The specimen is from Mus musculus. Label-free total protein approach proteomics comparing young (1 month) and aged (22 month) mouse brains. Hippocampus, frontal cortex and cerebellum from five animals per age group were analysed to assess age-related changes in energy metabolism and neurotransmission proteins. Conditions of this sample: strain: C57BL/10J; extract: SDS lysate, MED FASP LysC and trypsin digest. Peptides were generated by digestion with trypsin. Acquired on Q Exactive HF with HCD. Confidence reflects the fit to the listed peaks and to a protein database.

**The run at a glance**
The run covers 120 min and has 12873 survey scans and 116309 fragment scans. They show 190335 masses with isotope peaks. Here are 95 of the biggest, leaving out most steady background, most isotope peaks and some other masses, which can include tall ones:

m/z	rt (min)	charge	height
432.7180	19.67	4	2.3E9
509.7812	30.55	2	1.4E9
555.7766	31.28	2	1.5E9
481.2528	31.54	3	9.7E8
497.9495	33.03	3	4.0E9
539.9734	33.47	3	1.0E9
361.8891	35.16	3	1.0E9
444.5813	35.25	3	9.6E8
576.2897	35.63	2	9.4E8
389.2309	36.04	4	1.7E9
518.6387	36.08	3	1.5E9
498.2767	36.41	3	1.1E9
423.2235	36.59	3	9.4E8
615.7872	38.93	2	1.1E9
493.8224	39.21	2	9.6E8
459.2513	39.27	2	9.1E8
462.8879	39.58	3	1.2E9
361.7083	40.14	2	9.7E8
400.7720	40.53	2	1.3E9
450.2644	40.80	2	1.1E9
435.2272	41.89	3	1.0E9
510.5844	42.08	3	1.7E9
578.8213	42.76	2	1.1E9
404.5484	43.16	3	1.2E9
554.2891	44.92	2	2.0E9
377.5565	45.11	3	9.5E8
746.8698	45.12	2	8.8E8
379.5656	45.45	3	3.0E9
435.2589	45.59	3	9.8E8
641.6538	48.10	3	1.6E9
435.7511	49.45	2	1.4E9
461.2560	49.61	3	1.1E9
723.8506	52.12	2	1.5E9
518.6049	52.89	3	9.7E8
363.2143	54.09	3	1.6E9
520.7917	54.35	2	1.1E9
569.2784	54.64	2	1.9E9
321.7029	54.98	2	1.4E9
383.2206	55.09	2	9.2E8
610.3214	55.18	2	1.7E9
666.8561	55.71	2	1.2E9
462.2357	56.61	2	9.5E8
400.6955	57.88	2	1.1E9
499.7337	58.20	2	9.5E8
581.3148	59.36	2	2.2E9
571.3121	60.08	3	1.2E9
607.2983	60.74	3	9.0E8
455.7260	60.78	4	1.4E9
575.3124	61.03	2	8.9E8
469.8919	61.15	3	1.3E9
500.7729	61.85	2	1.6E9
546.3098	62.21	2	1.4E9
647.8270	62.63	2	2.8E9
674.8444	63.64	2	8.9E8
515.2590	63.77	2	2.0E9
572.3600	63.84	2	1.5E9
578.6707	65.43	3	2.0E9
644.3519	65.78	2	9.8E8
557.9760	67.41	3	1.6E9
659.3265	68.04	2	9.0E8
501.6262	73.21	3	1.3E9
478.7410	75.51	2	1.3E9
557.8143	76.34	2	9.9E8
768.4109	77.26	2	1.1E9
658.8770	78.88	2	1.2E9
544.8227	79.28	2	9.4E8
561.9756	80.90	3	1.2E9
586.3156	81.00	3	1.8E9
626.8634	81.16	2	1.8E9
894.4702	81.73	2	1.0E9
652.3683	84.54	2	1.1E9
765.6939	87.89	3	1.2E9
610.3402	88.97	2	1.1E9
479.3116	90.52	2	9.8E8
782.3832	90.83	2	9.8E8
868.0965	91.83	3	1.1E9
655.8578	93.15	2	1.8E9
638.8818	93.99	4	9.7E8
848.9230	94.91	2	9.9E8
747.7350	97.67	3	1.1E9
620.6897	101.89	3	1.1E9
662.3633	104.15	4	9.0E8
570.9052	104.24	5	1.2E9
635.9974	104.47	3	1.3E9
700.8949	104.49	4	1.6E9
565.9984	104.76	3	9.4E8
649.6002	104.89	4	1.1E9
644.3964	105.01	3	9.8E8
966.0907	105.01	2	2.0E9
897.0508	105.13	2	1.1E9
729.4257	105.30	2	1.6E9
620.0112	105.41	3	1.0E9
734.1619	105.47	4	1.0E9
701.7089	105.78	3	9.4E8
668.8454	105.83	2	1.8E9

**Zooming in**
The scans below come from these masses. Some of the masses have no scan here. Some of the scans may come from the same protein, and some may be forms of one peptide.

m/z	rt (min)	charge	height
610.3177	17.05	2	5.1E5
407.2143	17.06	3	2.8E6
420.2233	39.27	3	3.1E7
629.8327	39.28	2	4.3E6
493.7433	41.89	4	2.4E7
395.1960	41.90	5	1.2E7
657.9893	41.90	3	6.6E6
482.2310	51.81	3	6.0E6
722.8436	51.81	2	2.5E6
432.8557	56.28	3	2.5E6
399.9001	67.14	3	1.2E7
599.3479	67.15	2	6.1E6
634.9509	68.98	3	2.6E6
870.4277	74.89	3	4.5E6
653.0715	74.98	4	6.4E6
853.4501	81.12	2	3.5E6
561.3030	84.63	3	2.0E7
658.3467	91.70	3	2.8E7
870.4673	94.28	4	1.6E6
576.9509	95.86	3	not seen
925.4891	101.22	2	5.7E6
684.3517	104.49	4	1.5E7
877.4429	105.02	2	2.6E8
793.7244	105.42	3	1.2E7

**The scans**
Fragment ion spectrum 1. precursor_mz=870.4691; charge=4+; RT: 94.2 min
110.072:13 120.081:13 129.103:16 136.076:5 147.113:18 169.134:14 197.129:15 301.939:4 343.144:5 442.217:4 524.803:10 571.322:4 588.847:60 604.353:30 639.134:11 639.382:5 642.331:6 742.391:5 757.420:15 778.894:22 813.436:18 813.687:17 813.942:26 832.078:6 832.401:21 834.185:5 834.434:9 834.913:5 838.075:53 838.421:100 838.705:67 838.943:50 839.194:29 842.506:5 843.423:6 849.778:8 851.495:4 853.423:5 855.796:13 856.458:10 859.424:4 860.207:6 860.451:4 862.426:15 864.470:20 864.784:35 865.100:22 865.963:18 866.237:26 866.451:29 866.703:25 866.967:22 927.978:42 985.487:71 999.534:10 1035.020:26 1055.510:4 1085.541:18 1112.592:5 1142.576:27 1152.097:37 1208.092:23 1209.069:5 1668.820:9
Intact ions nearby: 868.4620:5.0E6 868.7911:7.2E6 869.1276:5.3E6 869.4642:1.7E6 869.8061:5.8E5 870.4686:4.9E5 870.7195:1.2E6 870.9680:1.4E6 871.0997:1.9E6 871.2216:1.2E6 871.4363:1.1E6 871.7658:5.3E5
Matched peaks: nothing assigned
Top candidate: no reliable match

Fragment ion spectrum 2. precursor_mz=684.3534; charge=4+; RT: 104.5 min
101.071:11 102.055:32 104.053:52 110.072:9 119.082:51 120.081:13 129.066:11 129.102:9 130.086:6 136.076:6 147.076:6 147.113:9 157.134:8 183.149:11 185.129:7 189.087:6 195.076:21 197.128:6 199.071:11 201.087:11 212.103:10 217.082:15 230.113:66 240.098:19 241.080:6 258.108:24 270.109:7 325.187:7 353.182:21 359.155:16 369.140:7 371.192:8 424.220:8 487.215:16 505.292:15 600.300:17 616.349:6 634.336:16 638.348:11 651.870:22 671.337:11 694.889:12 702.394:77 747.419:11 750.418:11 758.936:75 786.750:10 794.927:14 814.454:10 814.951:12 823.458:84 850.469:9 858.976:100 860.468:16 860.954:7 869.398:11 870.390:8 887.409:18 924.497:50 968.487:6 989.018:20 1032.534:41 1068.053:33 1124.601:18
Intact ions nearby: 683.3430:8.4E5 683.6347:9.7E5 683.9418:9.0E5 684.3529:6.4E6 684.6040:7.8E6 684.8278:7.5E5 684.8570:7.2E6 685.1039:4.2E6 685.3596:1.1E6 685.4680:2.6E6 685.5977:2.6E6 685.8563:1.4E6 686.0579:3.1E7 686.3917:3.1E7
Matched peaks: immonium Q 101.07 | immonium E 102.06 | immonium M 104.05 | y1-H2O 129.10 | y1-NH3 130.09 | y1 147.11 | internal-LA-CO 157.13 | internal-LA 185.13 | internal-SE-CO 189.09 | internal-SE-H2O 199.07 | internal-AE 201.09 | b2-H2O 212.10 | internal-SE 217.08 | b2 230.11 | internal-QE-H2O 240.10 | internal-QE 258.11 | internal-EQL-H2O 353.18 | b3 359.16 | internal-EQL 371.19 | b4 487.22 | y4 505.29 | b5 600.30 | y10^2+ 616.35 | y5 634.34 | y11^2+ 651.87 | b6 671.34 | y12^2+ 702.39 | y6 747.42 | y13-NH3^2+ 750.42 | y13^2+ 758.94 | y14-H2O^2+ 814.45 | y14-NH3^2+ 814.95 | y14^2+ 823.46 | y15-NH3^2+ 850.47 | y15^2+ 858.98 | b8-H2O 869.40 | b8-NH3 870.39 | b8 887.41 | y16^2+ 924.50 | y17^2+ 989.02 | y18^2+ 1032.53 | y19^2+ 1068.05 | y20^2+ 1124.60
Top candidate: TQEQLASEMAELTARISQLEMARK (0.99)
From: Moesin (Msn, P26041)

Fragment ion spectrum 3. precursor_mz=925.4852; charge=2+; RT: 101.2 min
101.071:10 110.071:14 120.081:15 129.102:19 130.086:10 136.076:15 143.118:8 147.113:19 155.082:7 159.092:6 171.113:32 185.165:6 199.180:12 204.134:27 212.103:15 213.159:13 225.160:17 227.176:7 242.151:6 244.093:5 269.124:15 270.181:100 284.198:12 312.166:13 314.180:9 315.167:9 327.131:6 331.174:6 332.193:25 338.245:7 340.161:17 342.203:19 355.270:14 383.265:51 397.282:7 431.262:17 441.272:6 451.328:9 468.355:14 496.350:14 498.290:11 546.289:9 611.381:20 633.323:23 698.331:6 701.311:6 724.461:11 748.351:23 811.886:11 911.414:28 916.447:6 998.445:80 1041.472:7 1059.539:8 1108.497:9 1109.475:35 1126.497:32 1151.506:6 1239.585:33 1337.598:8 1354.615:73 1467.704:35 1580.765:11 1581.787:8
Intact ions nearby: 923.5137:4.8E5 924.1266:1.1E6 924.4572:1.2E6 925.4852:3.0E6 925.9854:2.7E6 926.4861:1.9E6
Matched peaks: immonium Q 101.07 | y1-H2O 129.10 | y1-NH3 130.09 | immonium Y 136.08 | a2 143.12 | y1 147.11 | b2 171.11 | internal-LV-CO 185.17 | internal-LL-CO 199.18 | y2 204.13 | internal-LV 213.16 | internal-LL 227.18 | internal-LQ 242.15 | b3 270.18 | y3-NH3 315.17 | y3 332.19 | internal-LLD 342.20 | a4 355.27 | b4 383.27 | y4 431.26 | internal-VLLD 441.27 | a5 468.36 | b5 496.35 | y5 546.29 | b6 611.38 | y6 633.32 | b7 724.46 | y7 748.35 | y8 911.41 | y9 998.45 | y10-H2O 1108.50 | y10-NH3 1109.48 | y10 1126.50 | y11 1239.59 | y12-NH3 1337.60 | y12 1354.62 | y13 1467.70 | y14 1580.77
Top candidate: GLVLLDLQSYDSDVQGK (0.99)
From: Spermine synthase (Sms, P97355)

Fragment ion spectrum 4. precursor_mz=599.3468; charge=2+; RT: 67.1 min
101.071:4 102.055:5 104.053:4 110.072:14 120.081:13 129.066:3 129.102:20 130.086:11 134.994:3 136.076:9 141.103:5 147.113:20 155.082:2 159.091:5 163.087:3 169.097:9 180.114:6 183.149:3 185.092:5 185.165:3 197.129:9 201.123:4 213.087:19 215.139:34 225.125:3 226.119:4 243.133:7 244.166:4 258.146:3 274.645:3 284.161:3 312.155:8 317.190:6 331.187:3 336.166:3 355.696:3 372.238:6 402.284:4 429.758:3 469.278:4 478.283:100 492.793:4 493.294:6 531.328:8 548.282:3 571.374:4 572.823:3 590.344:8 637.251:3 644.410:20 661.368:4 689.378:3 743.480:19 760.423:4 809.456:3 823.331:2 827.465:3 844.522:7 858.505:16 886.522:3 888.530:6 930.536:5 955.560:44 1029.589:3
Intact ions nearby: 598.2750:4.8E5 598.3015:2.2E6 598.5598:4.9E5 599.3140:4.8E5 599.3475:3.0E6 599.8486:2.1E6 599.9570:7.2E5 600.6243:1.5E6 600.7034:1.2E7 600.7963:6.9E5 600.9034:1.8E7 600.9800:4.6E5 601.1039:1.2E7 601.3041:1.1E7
Matched peaks: a1 102.06 | y1-H2O 129.10 | y1-NH3 130.09 | y1 147.11 | internal-PD-CO 185.09 | internal-PD 213.09 | a2 215.14 | b2-H2O 225.13 | b2 243.13 | internal-PDV 312.16 | y3 402.28 | y7^2+ 429.76 | y8-H2O^2+ 469.28 | y8^2+ 478.28 | y4 531.33 | parent-H2O^2+ 590.34 | y5 644.41 | y6 743.48 | y7 858.51 | y8 955.56
Top candidate: ELPDVLERVK (0.99)
From: Prolyl endopeptidase (Prep, Q9QUR6)

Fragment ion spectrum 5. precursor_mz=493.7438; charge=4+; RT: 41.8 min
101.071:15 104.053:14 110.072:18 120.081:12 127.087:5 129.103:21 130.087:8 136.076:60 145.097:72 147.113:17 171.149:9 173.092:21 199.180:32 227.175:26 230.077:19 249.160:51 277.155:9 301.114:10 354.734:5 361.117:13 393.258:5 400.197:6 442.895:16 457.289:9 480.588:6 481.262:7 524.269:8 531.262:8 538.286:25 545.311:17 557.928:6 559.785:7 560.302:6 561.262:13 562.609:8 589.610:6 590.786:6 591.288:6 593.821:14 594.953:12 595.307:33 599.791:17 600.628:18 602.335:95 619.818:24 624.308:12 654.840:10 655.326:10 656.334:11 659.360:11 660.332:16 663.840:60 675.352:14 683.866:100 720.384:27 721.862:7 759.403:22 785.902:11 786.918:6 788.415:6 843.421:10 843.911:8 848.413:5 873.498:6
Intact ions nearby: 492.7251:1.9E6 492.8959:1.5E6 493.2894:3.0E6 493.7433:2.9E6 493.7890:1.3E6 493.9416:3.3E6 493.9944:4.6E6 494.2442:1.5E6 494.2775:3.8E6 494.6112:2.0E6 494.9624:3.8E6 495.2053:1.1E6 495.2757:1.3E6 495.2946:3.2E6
Matched peaks: immonium M 104.05 | immonium H 110.07 | y1-H2O 129.10 | y1-NH3 130.09 | a2 145.10 | y1 147.11 | b2 173.09 | internal-AND 301.11 | internal-NDM 361.12 | y11^3+ 442.90 | y12^3+ 480.59 | y13^3+ 524.27 | y9^2+ 559.79 | y14^3+ 562.61 | y10^2+ 595.31 | y15^3+ 600.63 | y16^3+ 624.31 | y11-H2O^2+ 654.84 | y11-NH3^2+ 655.33 | y11^2+ 663.84 | y12^2+ 720.38 | y13^2+ 785.90 | y14^2+ 843.42
Top candidate: TANDMIHAENMRLGRDK (0.99)
From: Moesin (Msn, P26041)

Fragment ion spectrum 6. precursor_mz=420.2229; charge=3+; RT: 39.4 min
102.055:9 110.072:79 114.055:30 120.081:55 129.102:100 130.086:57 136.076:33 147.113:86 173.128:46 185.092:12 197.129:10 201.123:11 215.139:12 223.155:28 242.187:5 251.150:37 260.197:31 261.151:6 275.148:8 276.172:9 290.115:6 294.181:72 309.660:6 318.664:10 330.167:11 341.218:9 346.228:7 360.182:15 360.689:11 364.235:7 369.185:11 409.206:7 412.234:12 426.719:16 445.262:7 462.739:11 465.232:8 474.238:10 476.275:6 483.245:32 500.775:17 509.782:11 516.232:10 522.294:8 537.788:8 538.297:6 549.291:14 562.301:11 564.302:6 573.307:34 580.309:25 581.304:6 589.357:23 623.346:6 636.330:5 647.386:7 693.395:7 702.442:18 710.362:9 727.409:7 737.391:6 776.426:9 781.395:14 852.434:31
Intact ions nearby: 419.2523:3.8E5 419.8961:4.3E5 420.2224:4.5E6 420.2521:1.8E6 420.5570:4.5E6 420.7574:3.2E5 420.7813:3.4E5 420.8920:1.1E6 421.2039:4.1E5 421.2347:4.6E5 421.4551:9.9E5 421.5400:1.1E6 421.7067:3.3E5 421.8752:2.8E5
Matched peaks: immonium H 110.07 | b1 114.06 | immonium F 120.08 | y1-H2O 129.10 | y1-NH3 130.09 | y1 147.11 | b2 185.09 | internal-TL-H2O 197.13 | internal-TL 215.14 | b5^2+ 275.15 | y2-H2O 276.17 | y2 294.18 | b6-H2O^2+ 309.66 | b6^2+ 318.66 | internal-TLD 330.17 | b7-H2O^2+ 360.18 | b7^2+ 369.19 | y3 409.21 | b4 412.23 | b9-H2O^2+ 474.24 | b9^2+ 483.25 | y4 522.29 | y9^2+ 537.79 | b5 549.29 | y10-H2O^2+ 564.30 | y10^2+ 573.31 | y5 623.35 | b6 636.33 | y6 710.36
Top candidate: (ac)-AAARHSTLDFK (0.99)
From: Spermine synthase (Sms, P97355)

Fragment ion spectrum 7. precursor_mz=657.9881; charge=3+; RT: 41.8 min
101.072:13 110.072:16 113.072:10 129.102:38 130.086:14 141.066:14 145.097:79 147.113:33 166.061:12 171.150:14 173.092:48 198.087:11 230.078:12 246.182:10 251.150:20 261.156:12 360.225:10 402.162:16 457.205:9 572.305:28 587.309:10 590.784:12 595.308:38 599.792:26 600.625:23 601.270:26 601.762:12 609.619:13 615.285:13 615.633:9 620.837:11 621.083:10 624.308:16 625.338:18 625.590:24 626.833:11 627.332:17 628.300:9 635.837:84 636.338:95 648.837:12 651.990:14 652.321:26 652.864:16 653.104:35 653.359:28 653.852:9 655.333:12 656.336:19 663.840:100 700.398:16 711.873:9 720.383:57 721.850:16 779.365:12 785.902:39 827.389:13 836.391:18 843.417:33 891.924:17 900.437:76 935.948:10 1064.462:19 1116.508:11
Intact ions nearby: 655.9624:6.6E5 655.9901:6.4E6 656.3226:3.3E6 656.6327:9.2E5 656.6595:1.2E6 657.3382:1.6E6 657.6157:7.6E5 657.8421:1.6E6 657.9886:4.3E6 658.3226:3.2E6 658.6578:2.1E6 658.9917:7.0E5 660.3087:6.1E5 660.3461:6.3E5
The same neutral mass as scan 5, in a different charge state and at about the same time. The peaks in common include scan 5's y1, y10^2+, y11^2+, y12^2+, y13^2+, y14^2+, y15^3+ and y16^3+.
Matched peaks: immonium H 110.07 | y1-H2O 129.10 | y1-NH3 130.09 | a2 145.10 | y1 147.11 | b2 173.09 | internal-ND 230.08 | internal-IH 251.15 | b4 402.16 | y10^2+ 595.31 | y15^3+ 600.63 | y16^3+ 624.31 | parent-H2O^3+ 651.99 | parent-H2O^3+ iso1 652.32 | y11^2+ 663.84 | y12-NH3^2+ 711.87 | y12^2+ 720.38 | y13^2+ 785.90 | y14^2+ 843.42 | y15-NH3^2+ 891.92 | y15^2+ 900.44 | y16^2+ 935.95
Top candidate: TANDMIHAENMRLGRDK (0.99)
From: Moesin (Msn, P26041)

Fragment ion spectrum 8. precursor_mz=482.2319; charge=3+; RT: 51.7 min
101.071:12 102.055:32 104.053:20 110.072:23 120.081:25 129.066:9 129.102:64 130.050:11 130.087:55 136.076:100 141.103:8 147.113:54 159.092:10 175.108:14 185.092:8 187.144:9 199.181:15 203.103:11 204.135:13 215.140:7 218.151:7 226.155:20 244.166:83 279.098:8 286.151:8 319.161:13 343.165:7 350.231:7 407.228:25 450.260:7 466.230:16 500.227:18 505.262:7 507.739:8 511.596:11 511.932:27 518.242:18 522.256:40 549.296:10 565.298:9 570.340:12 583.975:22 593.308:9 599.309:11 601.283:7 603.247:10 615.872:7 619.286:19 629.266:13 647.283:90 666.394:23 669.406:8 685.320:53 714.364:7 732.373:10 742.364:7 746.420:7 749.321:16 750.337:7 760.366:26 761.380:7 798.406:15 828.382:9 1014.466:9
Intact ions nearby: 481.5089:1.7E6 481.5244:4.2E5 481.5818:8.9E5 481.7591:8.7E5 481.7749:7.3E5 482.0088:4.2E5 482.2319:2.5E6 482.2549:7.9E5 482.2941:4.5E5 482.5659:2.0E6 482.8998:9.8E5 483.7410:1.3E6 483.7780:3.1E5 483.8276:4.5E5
Matched peaks: a1 102.06 | immonium M 104.05 | y1-H2O 129.10 | y1-NH3 130.09 | immonium Y 136.08 | y1 147.11 | y2-H2O 226.16 | y2 244.17 | internal-YD 279.10 | b2 286.15 | y5^2+ 343.17 | y3 407.23 | b4-H2O 500.23 | b4 518.24 | y4 522.26 | a5 619.29 | b5-H2O 629.27 | b5 647.28 | y5 685.32 | a6 732.37 | b6 760.37 | y6 798.41
Top candidate: ERMTELYDYPK (0.99)
From: Prolyl endopeptidase (Prep, Q9QUR6)

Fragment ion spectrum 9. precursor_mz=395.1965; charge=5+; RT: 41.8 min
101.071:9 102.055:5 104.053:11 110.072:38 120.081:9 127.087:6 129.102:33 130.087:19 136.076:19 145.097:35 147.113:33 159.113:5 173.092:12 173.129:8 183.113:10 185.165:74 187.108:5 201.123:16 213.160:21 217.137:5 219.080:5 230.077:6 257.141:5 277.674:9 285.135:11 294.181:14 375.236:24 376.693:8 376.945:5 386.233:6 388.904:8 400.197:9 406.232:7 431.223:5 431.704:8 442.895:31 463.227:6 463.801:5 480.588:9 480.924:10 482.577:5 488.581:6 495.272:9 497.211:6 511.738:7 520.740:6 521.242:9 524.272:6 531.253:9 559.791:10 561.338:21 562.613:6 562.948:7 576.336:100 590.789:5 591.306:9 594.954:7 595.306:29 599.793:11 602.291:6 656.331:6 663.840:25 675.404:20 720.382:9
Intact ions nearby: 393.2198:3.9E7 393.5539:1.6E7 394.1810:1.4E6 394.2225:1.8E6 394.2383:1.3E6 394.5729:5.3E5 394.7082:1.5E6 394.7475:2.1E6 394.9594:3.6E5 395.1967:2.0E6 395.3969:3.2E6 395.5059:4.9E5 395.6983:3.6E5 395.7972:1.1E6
The same neutral mass as scan 5, at another charge and at about the same time. Recurring here: that scan's y9^2+, y10^2+, y11^2+, y11^3+, y12^2+, y12^3+, y13^3+ and y14^3+.
Matched peaks: immonium E 102.06 | immonium M 104.05 | immonium H 110.07 | y1-H2O 129.10 | y1-NH3 130.09 | a2 145.10 | y1 147.11 | b2 173.09 | y11^3+ 442.90 | y12^3+ 480.59 | y12^3+ iso1 480.92 | y8^2+ 495.27 | y13^3+ 524.27 | y9^2+ 559.79 | y14^3+ 562.61 | y14^3+ iso1 562.95 | y10^2+ 595.31 | y11^2+ 663.84 | y12^2+ 720.38
Top candidate: TANDMIHAENMRLGRDK (0.99)
From: Moesin (Msn, P26041)

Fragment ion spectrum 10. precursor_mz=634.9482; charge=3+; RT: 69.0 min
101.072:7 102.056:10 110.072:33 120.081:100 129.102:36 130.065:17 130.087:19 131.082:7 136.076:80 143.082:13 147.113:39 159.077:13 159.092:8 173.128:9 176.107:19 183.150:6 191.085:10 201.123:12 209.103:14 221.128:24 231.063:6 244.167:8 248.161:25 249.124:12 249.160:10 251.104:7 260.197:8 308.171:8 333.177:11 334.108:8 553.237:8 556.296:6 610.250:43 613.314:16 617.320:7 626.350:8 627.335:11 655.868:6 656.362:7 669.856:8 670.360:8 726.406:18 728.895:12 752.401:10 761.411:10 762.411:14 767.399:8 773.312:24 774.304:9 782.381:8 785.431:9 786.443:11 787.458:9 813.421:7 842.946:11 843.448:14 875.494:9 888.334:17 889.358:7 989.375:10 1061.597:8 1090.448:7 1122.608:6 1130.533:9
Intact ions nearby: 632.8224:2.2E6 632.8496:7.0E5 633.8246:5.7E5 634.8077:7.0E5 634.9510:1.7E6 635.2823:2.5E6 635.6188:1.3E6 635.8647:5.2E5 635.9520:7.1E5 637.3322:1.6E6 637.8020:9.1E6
Matched peaks: immonium H 110.07 | immonium F 120.08 | y1-H2O 129.10 | y1-NH3 130.09 | immonium Y 136.08 | y1 147.11 | immonium W 159.09 | internal-HA 209.10 | a2 221.13 | y2 248.16 | b2 249.12 | internal-IGH 308.17 | y5 553.24 | b5 556.30 | y6 610.25 | b6 627.34 | y7 773.31 | y8 888.33 | y9 989.38 | y10 1090.45 | b10 1130.53
Top candidate: FTIGHAWTTDYGCSDTK (0.99)
From: Prolyl endopeptidase (Prep, Q9QUR6)

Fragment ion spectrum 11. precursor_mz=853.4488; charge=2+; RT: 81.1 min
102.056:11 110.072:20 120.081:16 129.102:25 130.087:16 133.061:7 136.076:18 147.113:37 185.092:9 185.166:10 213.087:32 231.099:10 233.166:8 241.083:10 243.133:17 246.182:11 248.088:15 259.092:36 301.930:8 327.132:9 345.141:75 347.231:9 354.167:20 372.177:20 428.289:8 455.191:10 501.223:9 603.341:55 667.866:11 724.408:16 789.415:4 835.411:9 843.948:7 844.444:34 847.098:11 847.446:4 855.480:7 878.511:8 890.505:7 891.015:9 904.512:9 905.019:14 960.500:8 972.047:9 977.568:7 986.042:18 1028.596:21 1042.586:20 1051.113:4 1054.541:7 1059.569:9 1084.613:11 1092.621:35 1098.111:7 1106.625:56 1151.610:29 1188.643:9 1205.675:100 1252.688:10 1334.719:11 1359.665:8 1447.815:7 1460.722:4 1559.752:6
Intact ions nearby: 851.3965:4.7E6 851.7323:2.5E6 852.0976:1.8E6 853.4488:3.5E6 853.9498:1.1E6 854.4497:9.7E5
Matched peaks: a1 102.06 | immonium F 120.08 | y1-H2O 129.10 | y1-NH3 130.09 | y1 147.11 | a2 231.10 | b2-H2O 241.08 | internal-EL 243.13 | y2 246.18 | b2 259.09 | y3 347.23 | b3-H2O 354.17 | b3 372.18 | y4-H2O 428.29 | b4 501.22 | y10^2+ 603.34 | y11^2+ 667.87 | y12^2+ 724.41 | parent-H2O^2+ 844.44 | y7 878.51 | y8 977.57 | y10-NH3 1188.64 | y10 1205.68 | y11 1334.72 | b11 1359.67 | y12 1447.82 | b12 1460.72
Top candidate: EELEPMVFREVTVK (0.99)
From: Prolyl endopeptidase (Prep, Q9QUR6)

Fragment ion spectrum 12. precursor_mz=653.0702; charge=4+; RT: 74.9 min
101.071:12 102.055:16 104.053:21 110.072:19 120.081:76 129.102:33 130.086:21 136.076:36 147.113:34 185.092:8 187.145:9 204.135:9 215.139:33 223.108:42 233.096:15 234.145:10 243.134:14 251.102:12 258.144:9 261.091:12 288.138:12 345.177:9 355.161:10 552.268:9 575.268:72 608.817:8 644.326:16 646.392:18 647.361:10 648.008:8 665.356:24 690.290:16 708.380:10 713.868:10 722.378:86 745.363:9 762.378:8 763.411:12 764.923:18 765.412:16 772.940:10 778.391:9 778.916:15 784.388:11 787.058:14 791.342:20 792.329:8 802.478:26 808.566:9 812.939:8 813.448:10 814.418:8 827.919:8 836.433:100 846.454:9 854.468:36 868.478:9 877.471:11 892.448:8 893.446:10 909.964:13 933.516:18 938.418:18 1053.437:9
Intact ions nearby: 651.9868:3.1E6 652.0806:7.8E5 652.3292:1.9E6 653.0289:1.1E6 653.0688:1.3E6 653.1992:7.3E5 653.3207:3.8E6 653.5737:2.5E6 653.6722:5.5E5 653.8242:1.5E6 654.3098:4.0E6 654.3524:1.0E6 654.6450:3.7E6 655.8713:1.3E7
Matched peaks: immonium E 102.06 | immonium F 120.08 | y1-H2O 129.10 | y1-NH3 130.09 | immonium Y 136.08 | y1 147.11 | internal-SP 185.09 | y2 234.15 | y5^2+ 288.14 | y3-H2O 345.18 | b9^2+ 552.27 | y5 575.27 | b10^2+ 608.82 | b11^2+ 665.36 | y6 690.29 | b12-NH3^2+ 713.87 | b12^2+ 722.38 | y13-NH3^2+ 745.36 | b13^2+ 778.92 | y7 791.34 | b14-NH3^2+ 827.92 | b14^2+ 836.43 | b15^2+ 909.96 | y8 938.42 | y9 1053.44
Top candidate: TNRNSPNYRLINIDFTDPDESK (0.99)
From: Prolyl endopeptidase (Prep, Q9QUR6)

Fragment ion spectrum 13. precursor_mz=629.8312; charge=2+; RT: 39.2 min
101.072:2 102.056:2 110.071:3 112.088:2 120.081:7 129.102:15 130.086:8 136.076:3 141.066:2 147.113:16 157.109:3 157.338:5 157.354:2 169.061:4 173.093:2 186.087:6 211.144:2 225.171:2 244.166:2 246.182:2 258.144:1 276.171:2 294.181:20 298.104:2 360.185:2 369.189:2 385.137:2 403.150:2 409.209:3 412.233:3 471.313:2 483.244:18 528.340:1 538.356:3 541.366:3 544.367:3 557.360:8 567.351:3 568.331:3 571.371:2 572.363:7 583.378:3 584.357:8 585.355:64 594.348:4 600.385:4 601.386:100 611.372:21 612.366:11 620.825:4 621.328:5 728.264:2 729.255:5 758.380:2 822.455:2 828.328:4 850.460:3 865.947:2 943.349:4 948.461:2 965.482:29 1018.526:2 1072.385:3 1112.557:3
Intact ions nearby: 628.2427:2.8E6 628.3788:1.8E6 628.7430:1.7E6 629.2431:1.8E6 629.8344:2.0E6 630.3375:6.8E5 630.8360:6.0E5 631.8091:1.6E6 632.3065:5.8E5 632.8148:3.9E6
Same neutral mass as scan 6, at another charge and at about the same time. The peaks in common include that scan's b4, b7^2+, b9^2+, y1, y2 and y3.
Matched peaks: immonium H 110.07 | immonium R-NH3 112.09 | immonium F 120.08 | y1-H2O 129.10 | y1-NH3 130.09 | y1 147.11 | y2-H2O 276.17 | y2 294.18 | b7-H2O^2+ 360.19 | b7^2+ 369.19 | y3 409.21 | b4 412.23 | b9^2+ 483.24 | parent-H2O^2+ 620.83 | parent-H2O^2+ iso1 621.33 | a8 822.46 | b8 850.46 | b9-NH3 948.46 | b9 965.48 | b10 1112.56
Top candidate: (ac)-AAARHSTLDFK (0.99)
From: Spermine synthase (Sms, P97355)

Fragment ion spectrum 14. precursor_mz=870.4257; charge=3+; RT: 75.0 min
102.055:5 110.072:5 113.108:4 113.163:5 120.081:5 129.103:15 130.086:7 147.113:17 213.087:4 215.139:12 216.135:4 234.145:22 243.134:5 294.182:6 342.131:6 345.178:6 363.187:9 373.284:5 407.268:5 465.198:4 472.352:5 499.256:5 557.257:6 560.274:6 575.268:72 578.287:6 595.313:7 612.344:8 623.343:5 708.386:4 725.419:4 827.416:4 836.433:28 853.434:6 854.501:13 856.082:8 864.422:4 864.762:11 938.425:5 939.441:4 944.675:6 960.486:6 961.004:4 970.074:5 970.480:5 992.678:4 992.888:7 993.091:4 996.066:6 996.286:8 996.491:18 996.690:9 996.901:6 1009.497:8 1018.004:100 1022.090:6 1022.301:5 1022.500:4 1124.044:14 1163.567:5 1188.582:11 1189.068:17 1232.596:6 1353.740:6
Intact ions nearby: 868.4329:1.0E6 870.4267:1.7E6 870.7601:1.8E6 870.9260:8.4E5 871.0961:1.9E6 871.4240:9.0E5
Same neutral mass as scan 12, at another charge and at about the same time. Shared peaks include that scan's b14^2+, y1, y2 and y5.
Matched peaks: immonium E 102.06 | immonium F 120.08 | y1-H2O 129.10 | y1-NH3 130.09 | y1 147.11 | internal-DP 213.09 | y2-H2O 216.14 | y2 234.15 | internal-PDE 342.13 | y3-H2O 345.18 | y3 363.19 | y5-H2O 557.26 | y5 575.27 | b14^2+ 836.43 | parent-H2O^3+ 864.42 | parent-H2O^3+ iso1 864.76 | b16^2+ 960.49 | y16^2+ 970.48 | b17-NH3^2+ 1009.50 | b17^2+ 1018.00 | b19^2+ 1124.04 | y20-NH3^2+ 1189.07
Top candidate: TNRNSPNYRLINIDFTDPDESK (0.90)
From: Prolyl endopeptidase (Prep, Q9QUR6)

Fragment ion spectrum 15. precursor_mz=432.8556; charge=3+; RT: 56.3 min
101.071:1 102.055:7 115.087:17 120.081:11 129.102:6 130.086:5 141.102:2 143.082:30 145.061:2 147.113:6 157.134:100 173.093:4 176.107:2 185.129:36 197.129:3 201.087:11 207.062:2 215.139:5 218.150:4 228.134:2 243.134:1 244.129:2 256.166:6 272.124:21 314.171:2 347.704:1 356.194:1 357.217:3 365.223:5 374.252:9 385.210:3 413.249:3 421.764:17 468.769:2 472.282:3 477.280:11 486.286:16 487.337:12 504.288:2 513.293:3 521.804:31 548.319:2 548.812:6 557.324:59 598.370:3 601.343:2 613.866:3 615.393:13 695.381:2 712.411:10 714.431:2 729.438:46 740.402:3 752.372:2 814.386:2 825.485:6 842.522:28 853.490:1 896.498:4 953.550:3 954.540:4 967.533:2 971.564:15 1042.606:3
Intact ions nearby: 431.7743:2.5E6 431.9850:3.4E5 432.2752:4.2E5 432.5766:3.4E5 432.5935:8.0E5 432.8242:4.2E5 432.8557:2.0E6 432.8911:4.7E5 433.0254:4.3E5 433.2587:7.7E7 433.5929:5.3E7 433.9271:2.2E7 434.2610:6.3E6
Matched peaks: immonium F 120.08 | y1-H2O 129.10 | y1-NH3 130.09 | y1 147.11 | y7 814.39
Top candidate: FTCMAWTHDGK (0.60)
From: Prolyl endopeptidase (Prep, Q9QUR6), if the peptide is right

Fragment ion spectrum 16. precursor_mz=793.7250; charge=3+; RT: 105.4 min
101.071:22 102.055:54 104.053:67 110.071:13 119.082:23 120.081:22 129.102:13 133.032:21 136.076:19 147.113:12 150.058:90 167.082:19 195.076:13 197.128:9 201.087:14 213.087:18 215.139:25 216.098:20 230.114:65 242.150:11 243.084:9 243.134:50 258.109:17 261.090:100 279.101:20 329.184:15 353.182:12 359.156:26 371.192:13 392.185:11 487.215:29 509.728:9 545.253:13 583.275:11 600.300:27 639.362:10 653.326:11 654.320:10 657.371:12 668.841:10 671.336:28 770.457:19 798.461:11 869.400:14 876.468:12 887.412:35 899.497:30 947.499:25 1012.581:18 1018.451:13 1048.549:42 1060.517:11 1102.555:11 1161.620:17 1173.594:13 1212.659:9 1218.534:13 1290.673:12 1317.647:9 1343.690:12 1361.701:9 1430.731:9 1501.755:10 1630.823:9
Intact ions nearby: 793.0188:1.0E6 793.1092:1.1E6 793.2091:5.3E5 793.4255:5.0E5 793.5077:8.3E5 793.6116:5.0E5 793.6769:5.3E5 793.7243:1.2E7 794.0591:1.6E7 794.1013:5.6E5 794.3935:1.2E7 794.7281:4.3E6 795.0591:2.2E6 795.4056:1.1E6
Against scan 2, the neutral mass is about 355.23 Da lighter. Shared peaks include that scan's b2, b3, b4, b5, b6 and b8. Shifted by that mass: scan 2's y4 to 150.06 (y1 here), y5 to 279.10 (y2 here), y6 to 392.19 (y3 here).
Matched peaks: immonium Q 101.07 | immonium E 102.06 | immonium M 104.05 | y1 150.06 | internal-LT-H2O 197.13 | internal-AE 201.09 | b2-NH3 213.09 | internal-LT 215.14 | internal-SQ 216.10 | b2 230.11 | internal-QL 242.15 | internal-EL 243.13 | internal-QE 258.11 | y2-H2O 261.09 | y2 279.10 | internal-ISQ 329.18 | internal-EQL-H2O 353.18 | b3 359.16 | internal-EQL 371.19 | y3 392.19 | b4 487.22 | b5-NH3 583.28 | b5 600.30 | b6-H2O 653.33 | b6 671.34 | b8-H2O 869.40 | y7 876.47 | b8 887.41 | y8 947.50 | b9 1018.45 | y9 1048.55 | y10 1161.62 | b11 1218.53 | y11 1290.67 | y12-H2O 1343.69 | y12 1361.70
Top candidate: TQEQLASEMAELTARISQLEM (0.99)
From: Moesin (Msn, P26041)

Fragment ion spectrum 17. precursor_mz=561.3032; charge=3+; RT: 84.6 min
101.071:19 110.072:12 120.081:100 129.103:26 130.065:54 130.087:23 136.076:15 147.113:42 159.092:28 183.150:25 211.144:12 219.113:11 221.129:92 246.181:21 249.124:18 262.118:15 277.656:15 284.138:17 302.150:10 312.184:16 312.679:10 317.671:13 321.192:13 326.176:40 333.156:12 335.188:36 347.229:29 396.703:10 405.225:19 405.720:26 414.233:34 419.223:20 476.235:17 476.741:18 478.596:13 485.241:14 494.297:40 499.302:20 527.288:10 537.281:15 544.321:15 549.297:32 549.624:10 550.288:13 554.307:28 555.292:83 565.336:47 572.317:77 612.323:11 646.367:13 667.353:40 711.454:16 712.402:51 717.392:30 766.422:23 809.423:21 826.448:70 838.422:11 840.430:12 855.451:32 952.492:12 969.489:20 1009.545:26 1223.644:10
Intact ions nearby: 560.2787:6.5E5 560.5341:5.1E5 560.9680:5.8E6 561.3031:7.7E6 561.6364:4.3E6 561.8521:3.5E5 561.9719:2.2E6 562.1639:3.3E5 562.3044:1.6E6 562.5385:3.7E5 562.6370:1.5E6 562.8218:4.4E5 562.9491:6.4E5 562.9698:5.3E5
Matched peaks: immonium F 120.08 | y1-H2O 129.10 | y1-NH3 130.09 | immonium Y 136.08 | y1 147.11 | a2 221.13 | b2 249.12 | y14^3+ 478.60 | y12^2+ 612.32 | y6 667.35 | y14^2+ 717.39 | y7 766.42 | y10 1009.55 | y12 1223.64
Top candidate: TFPLDVGSVVGYSGRK (0.90)
From: Prolyl endopeptidase (Prep, Q9QUR6)
Apparently also in the isolation window: QIRSSPWNFAFTVK (3+), giving y2 246.18 | y3 347.23 | y4 494.30 | y5 565.34 | b5 572.32 | y6 712.40 | y7 826.45 | b7 855.45 | b8 969.49

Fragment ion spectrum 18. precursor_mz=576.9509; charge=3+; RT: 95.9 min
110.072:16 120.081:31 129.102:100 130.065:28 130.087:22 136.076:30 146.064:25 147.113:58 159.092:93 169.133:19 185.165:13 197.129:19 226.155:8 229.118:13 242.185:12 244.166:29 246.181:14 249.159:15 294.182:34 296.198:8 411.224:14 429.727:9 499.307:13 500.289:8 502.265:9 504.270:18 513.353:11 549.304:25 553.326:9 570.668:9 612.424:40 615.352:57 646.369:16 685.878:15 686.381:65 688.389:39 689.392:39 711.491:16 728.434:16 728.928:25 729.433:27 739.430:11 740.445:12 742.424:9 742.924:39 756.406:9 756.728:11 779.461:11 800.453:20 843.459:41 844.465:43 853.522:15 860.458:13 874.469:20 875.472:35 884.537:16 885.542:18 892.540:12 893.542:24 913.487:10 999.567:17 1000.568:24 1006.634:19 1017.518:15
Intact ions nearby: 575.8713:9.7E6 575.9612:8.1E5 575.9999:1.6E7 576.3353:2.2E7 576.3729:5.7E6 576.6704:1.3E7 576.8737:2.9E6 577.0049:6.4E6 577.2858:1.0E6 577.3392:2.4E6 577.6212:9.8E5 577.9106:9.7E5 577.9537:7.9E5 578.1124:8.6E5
Matched peaks: nothing assigned
Top candidate: not identified

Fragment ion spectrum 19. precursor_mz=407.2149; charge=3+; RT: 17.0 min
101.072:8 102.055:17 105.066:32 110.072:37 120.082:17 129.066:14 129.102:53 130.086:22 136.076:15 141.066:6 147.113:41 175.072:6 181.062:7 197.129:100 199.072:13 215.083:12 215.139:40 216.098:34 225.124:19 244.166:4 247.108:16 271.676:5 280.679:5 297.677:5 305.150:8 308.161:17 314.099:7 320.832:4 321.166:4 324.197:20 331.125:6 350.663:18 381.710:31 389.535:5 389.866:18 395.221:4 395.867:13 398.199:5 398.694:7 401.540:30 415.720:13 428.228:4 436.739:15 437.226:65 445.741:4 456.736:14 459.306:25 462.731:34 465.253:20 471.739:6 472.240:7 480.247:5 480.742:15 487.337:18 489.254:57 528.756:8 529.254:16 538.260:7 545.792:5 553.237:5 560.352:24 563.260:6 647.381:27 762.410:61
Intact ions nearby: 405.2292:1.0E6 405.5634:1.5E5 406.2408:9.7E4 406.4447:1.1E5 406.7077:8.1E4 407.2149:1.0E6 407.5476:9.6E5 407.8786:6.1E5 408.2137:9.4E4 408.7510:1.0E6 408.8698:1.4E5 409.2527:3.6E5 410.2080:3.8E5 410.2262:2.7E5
Matched peaks: immonium Q 101.07 | a1 102.06 | y1-H2O 129.10 | y1-NH3 130.09 | y1 147.11 | a2 215.14 | internal-SQ 216.10 | b2-H2O 225.12 | y5-H2O^2+ 271.68 | y5^2+ 280.68 | y6^2+ 324.20 | internal-SQD 331.13 | y7^2+ 381.71 | parent-NH3^3+ 401.54 | y8-H2O^2+ 436.74 | y8-NH3^2+ 437.23 | y8^2+ 445.74 | y4 459.31 | y9-H2O^2+ 480.25 | y9-NH3^2+ 480.74 | y9^2+ 489.25 | b10-NH3^2+ 528.76 | y10^2+ 545.79 | y5 560.35 | y6 647.38 | y7 762.41
Top candidate: ELSQDSTGRVK (0.99)
From: Spermine synthase (Sms, P97355)

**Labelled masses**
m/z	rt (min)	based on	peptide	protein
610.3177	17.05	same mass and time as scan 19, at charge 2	ELSQDSTGRVK	Sms
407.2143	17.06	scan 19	ELSQDSTGRVK	Sms
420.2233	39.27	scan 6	(ac)-AAARHSTLDFK	Sms
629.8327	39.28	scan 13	(ac)-AAARHSTLDFK	Sms
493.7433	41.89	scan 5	TANDMIHAENMRLGRDK	Msn
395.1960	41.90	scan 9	TANDMIHAENMRLGRDK	Msn
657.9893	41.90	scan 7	TANDMIHAENMRLGRDK	Msn
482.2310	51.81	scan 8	ERMTELYDYPK	Prep
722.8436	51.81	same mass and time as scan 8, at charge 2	ERMTELYDYPK	Prep
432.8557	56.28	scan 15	FTCMAWTHDGK (uncertain)	Prep, if the peptide is right
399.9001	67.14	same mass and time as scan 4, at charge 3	ELPDVLERVK	Prep
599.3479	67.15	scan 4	ELPDVLERVK	Prep
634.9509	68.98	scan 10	FTIGHAWTTDYGCSDTK	Prep
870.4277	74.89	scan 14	TNRNSPNYRLINIDFTDPDESK	Prep
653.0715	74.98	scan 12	TNRNSPNYRLINIDFTDPDESK	Prep
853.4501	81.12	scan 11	EELEPMVFREVTVK	Prep
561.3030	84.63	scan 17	TFPLDVGSVVGYSGRK	Prep
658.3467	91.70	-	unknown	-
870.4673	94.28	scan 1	unknown	-
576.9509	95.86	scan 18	unknown	-
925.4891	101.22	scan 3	GLVLLDLQSYDSDVQGK	Sms
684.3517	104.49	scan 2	TQEQLASEMAELTARISQLEMARK	Msn
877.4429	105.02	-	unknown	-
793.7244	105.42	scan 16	TQEQLASEMAELTARISQLEM	Msn

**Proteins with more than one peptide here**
- Scans 2, 5, 7, 9 and 16: 3 peptides of Moesin (Msn, P26041). These scans cover residues 413-436 and 539-555 of its 577 residues.
- Scans 3, 6, 13 and 19: 3 peptides of Spermine synthase (Sms, P97355). These scans cover residues 2-12, 67-83 and 99-109 of its 366 residues.
- Scans 4, 8, 10, 11, 12, 14 and 17: 6 peptides of Prolyl endopeptidase (Prep, Q9QUR6). These scans cover residues 65-75, 163-172, 304-325, 374-389, 415-428 and 589-605 of its 710 residues. Scan 15 may belong here too.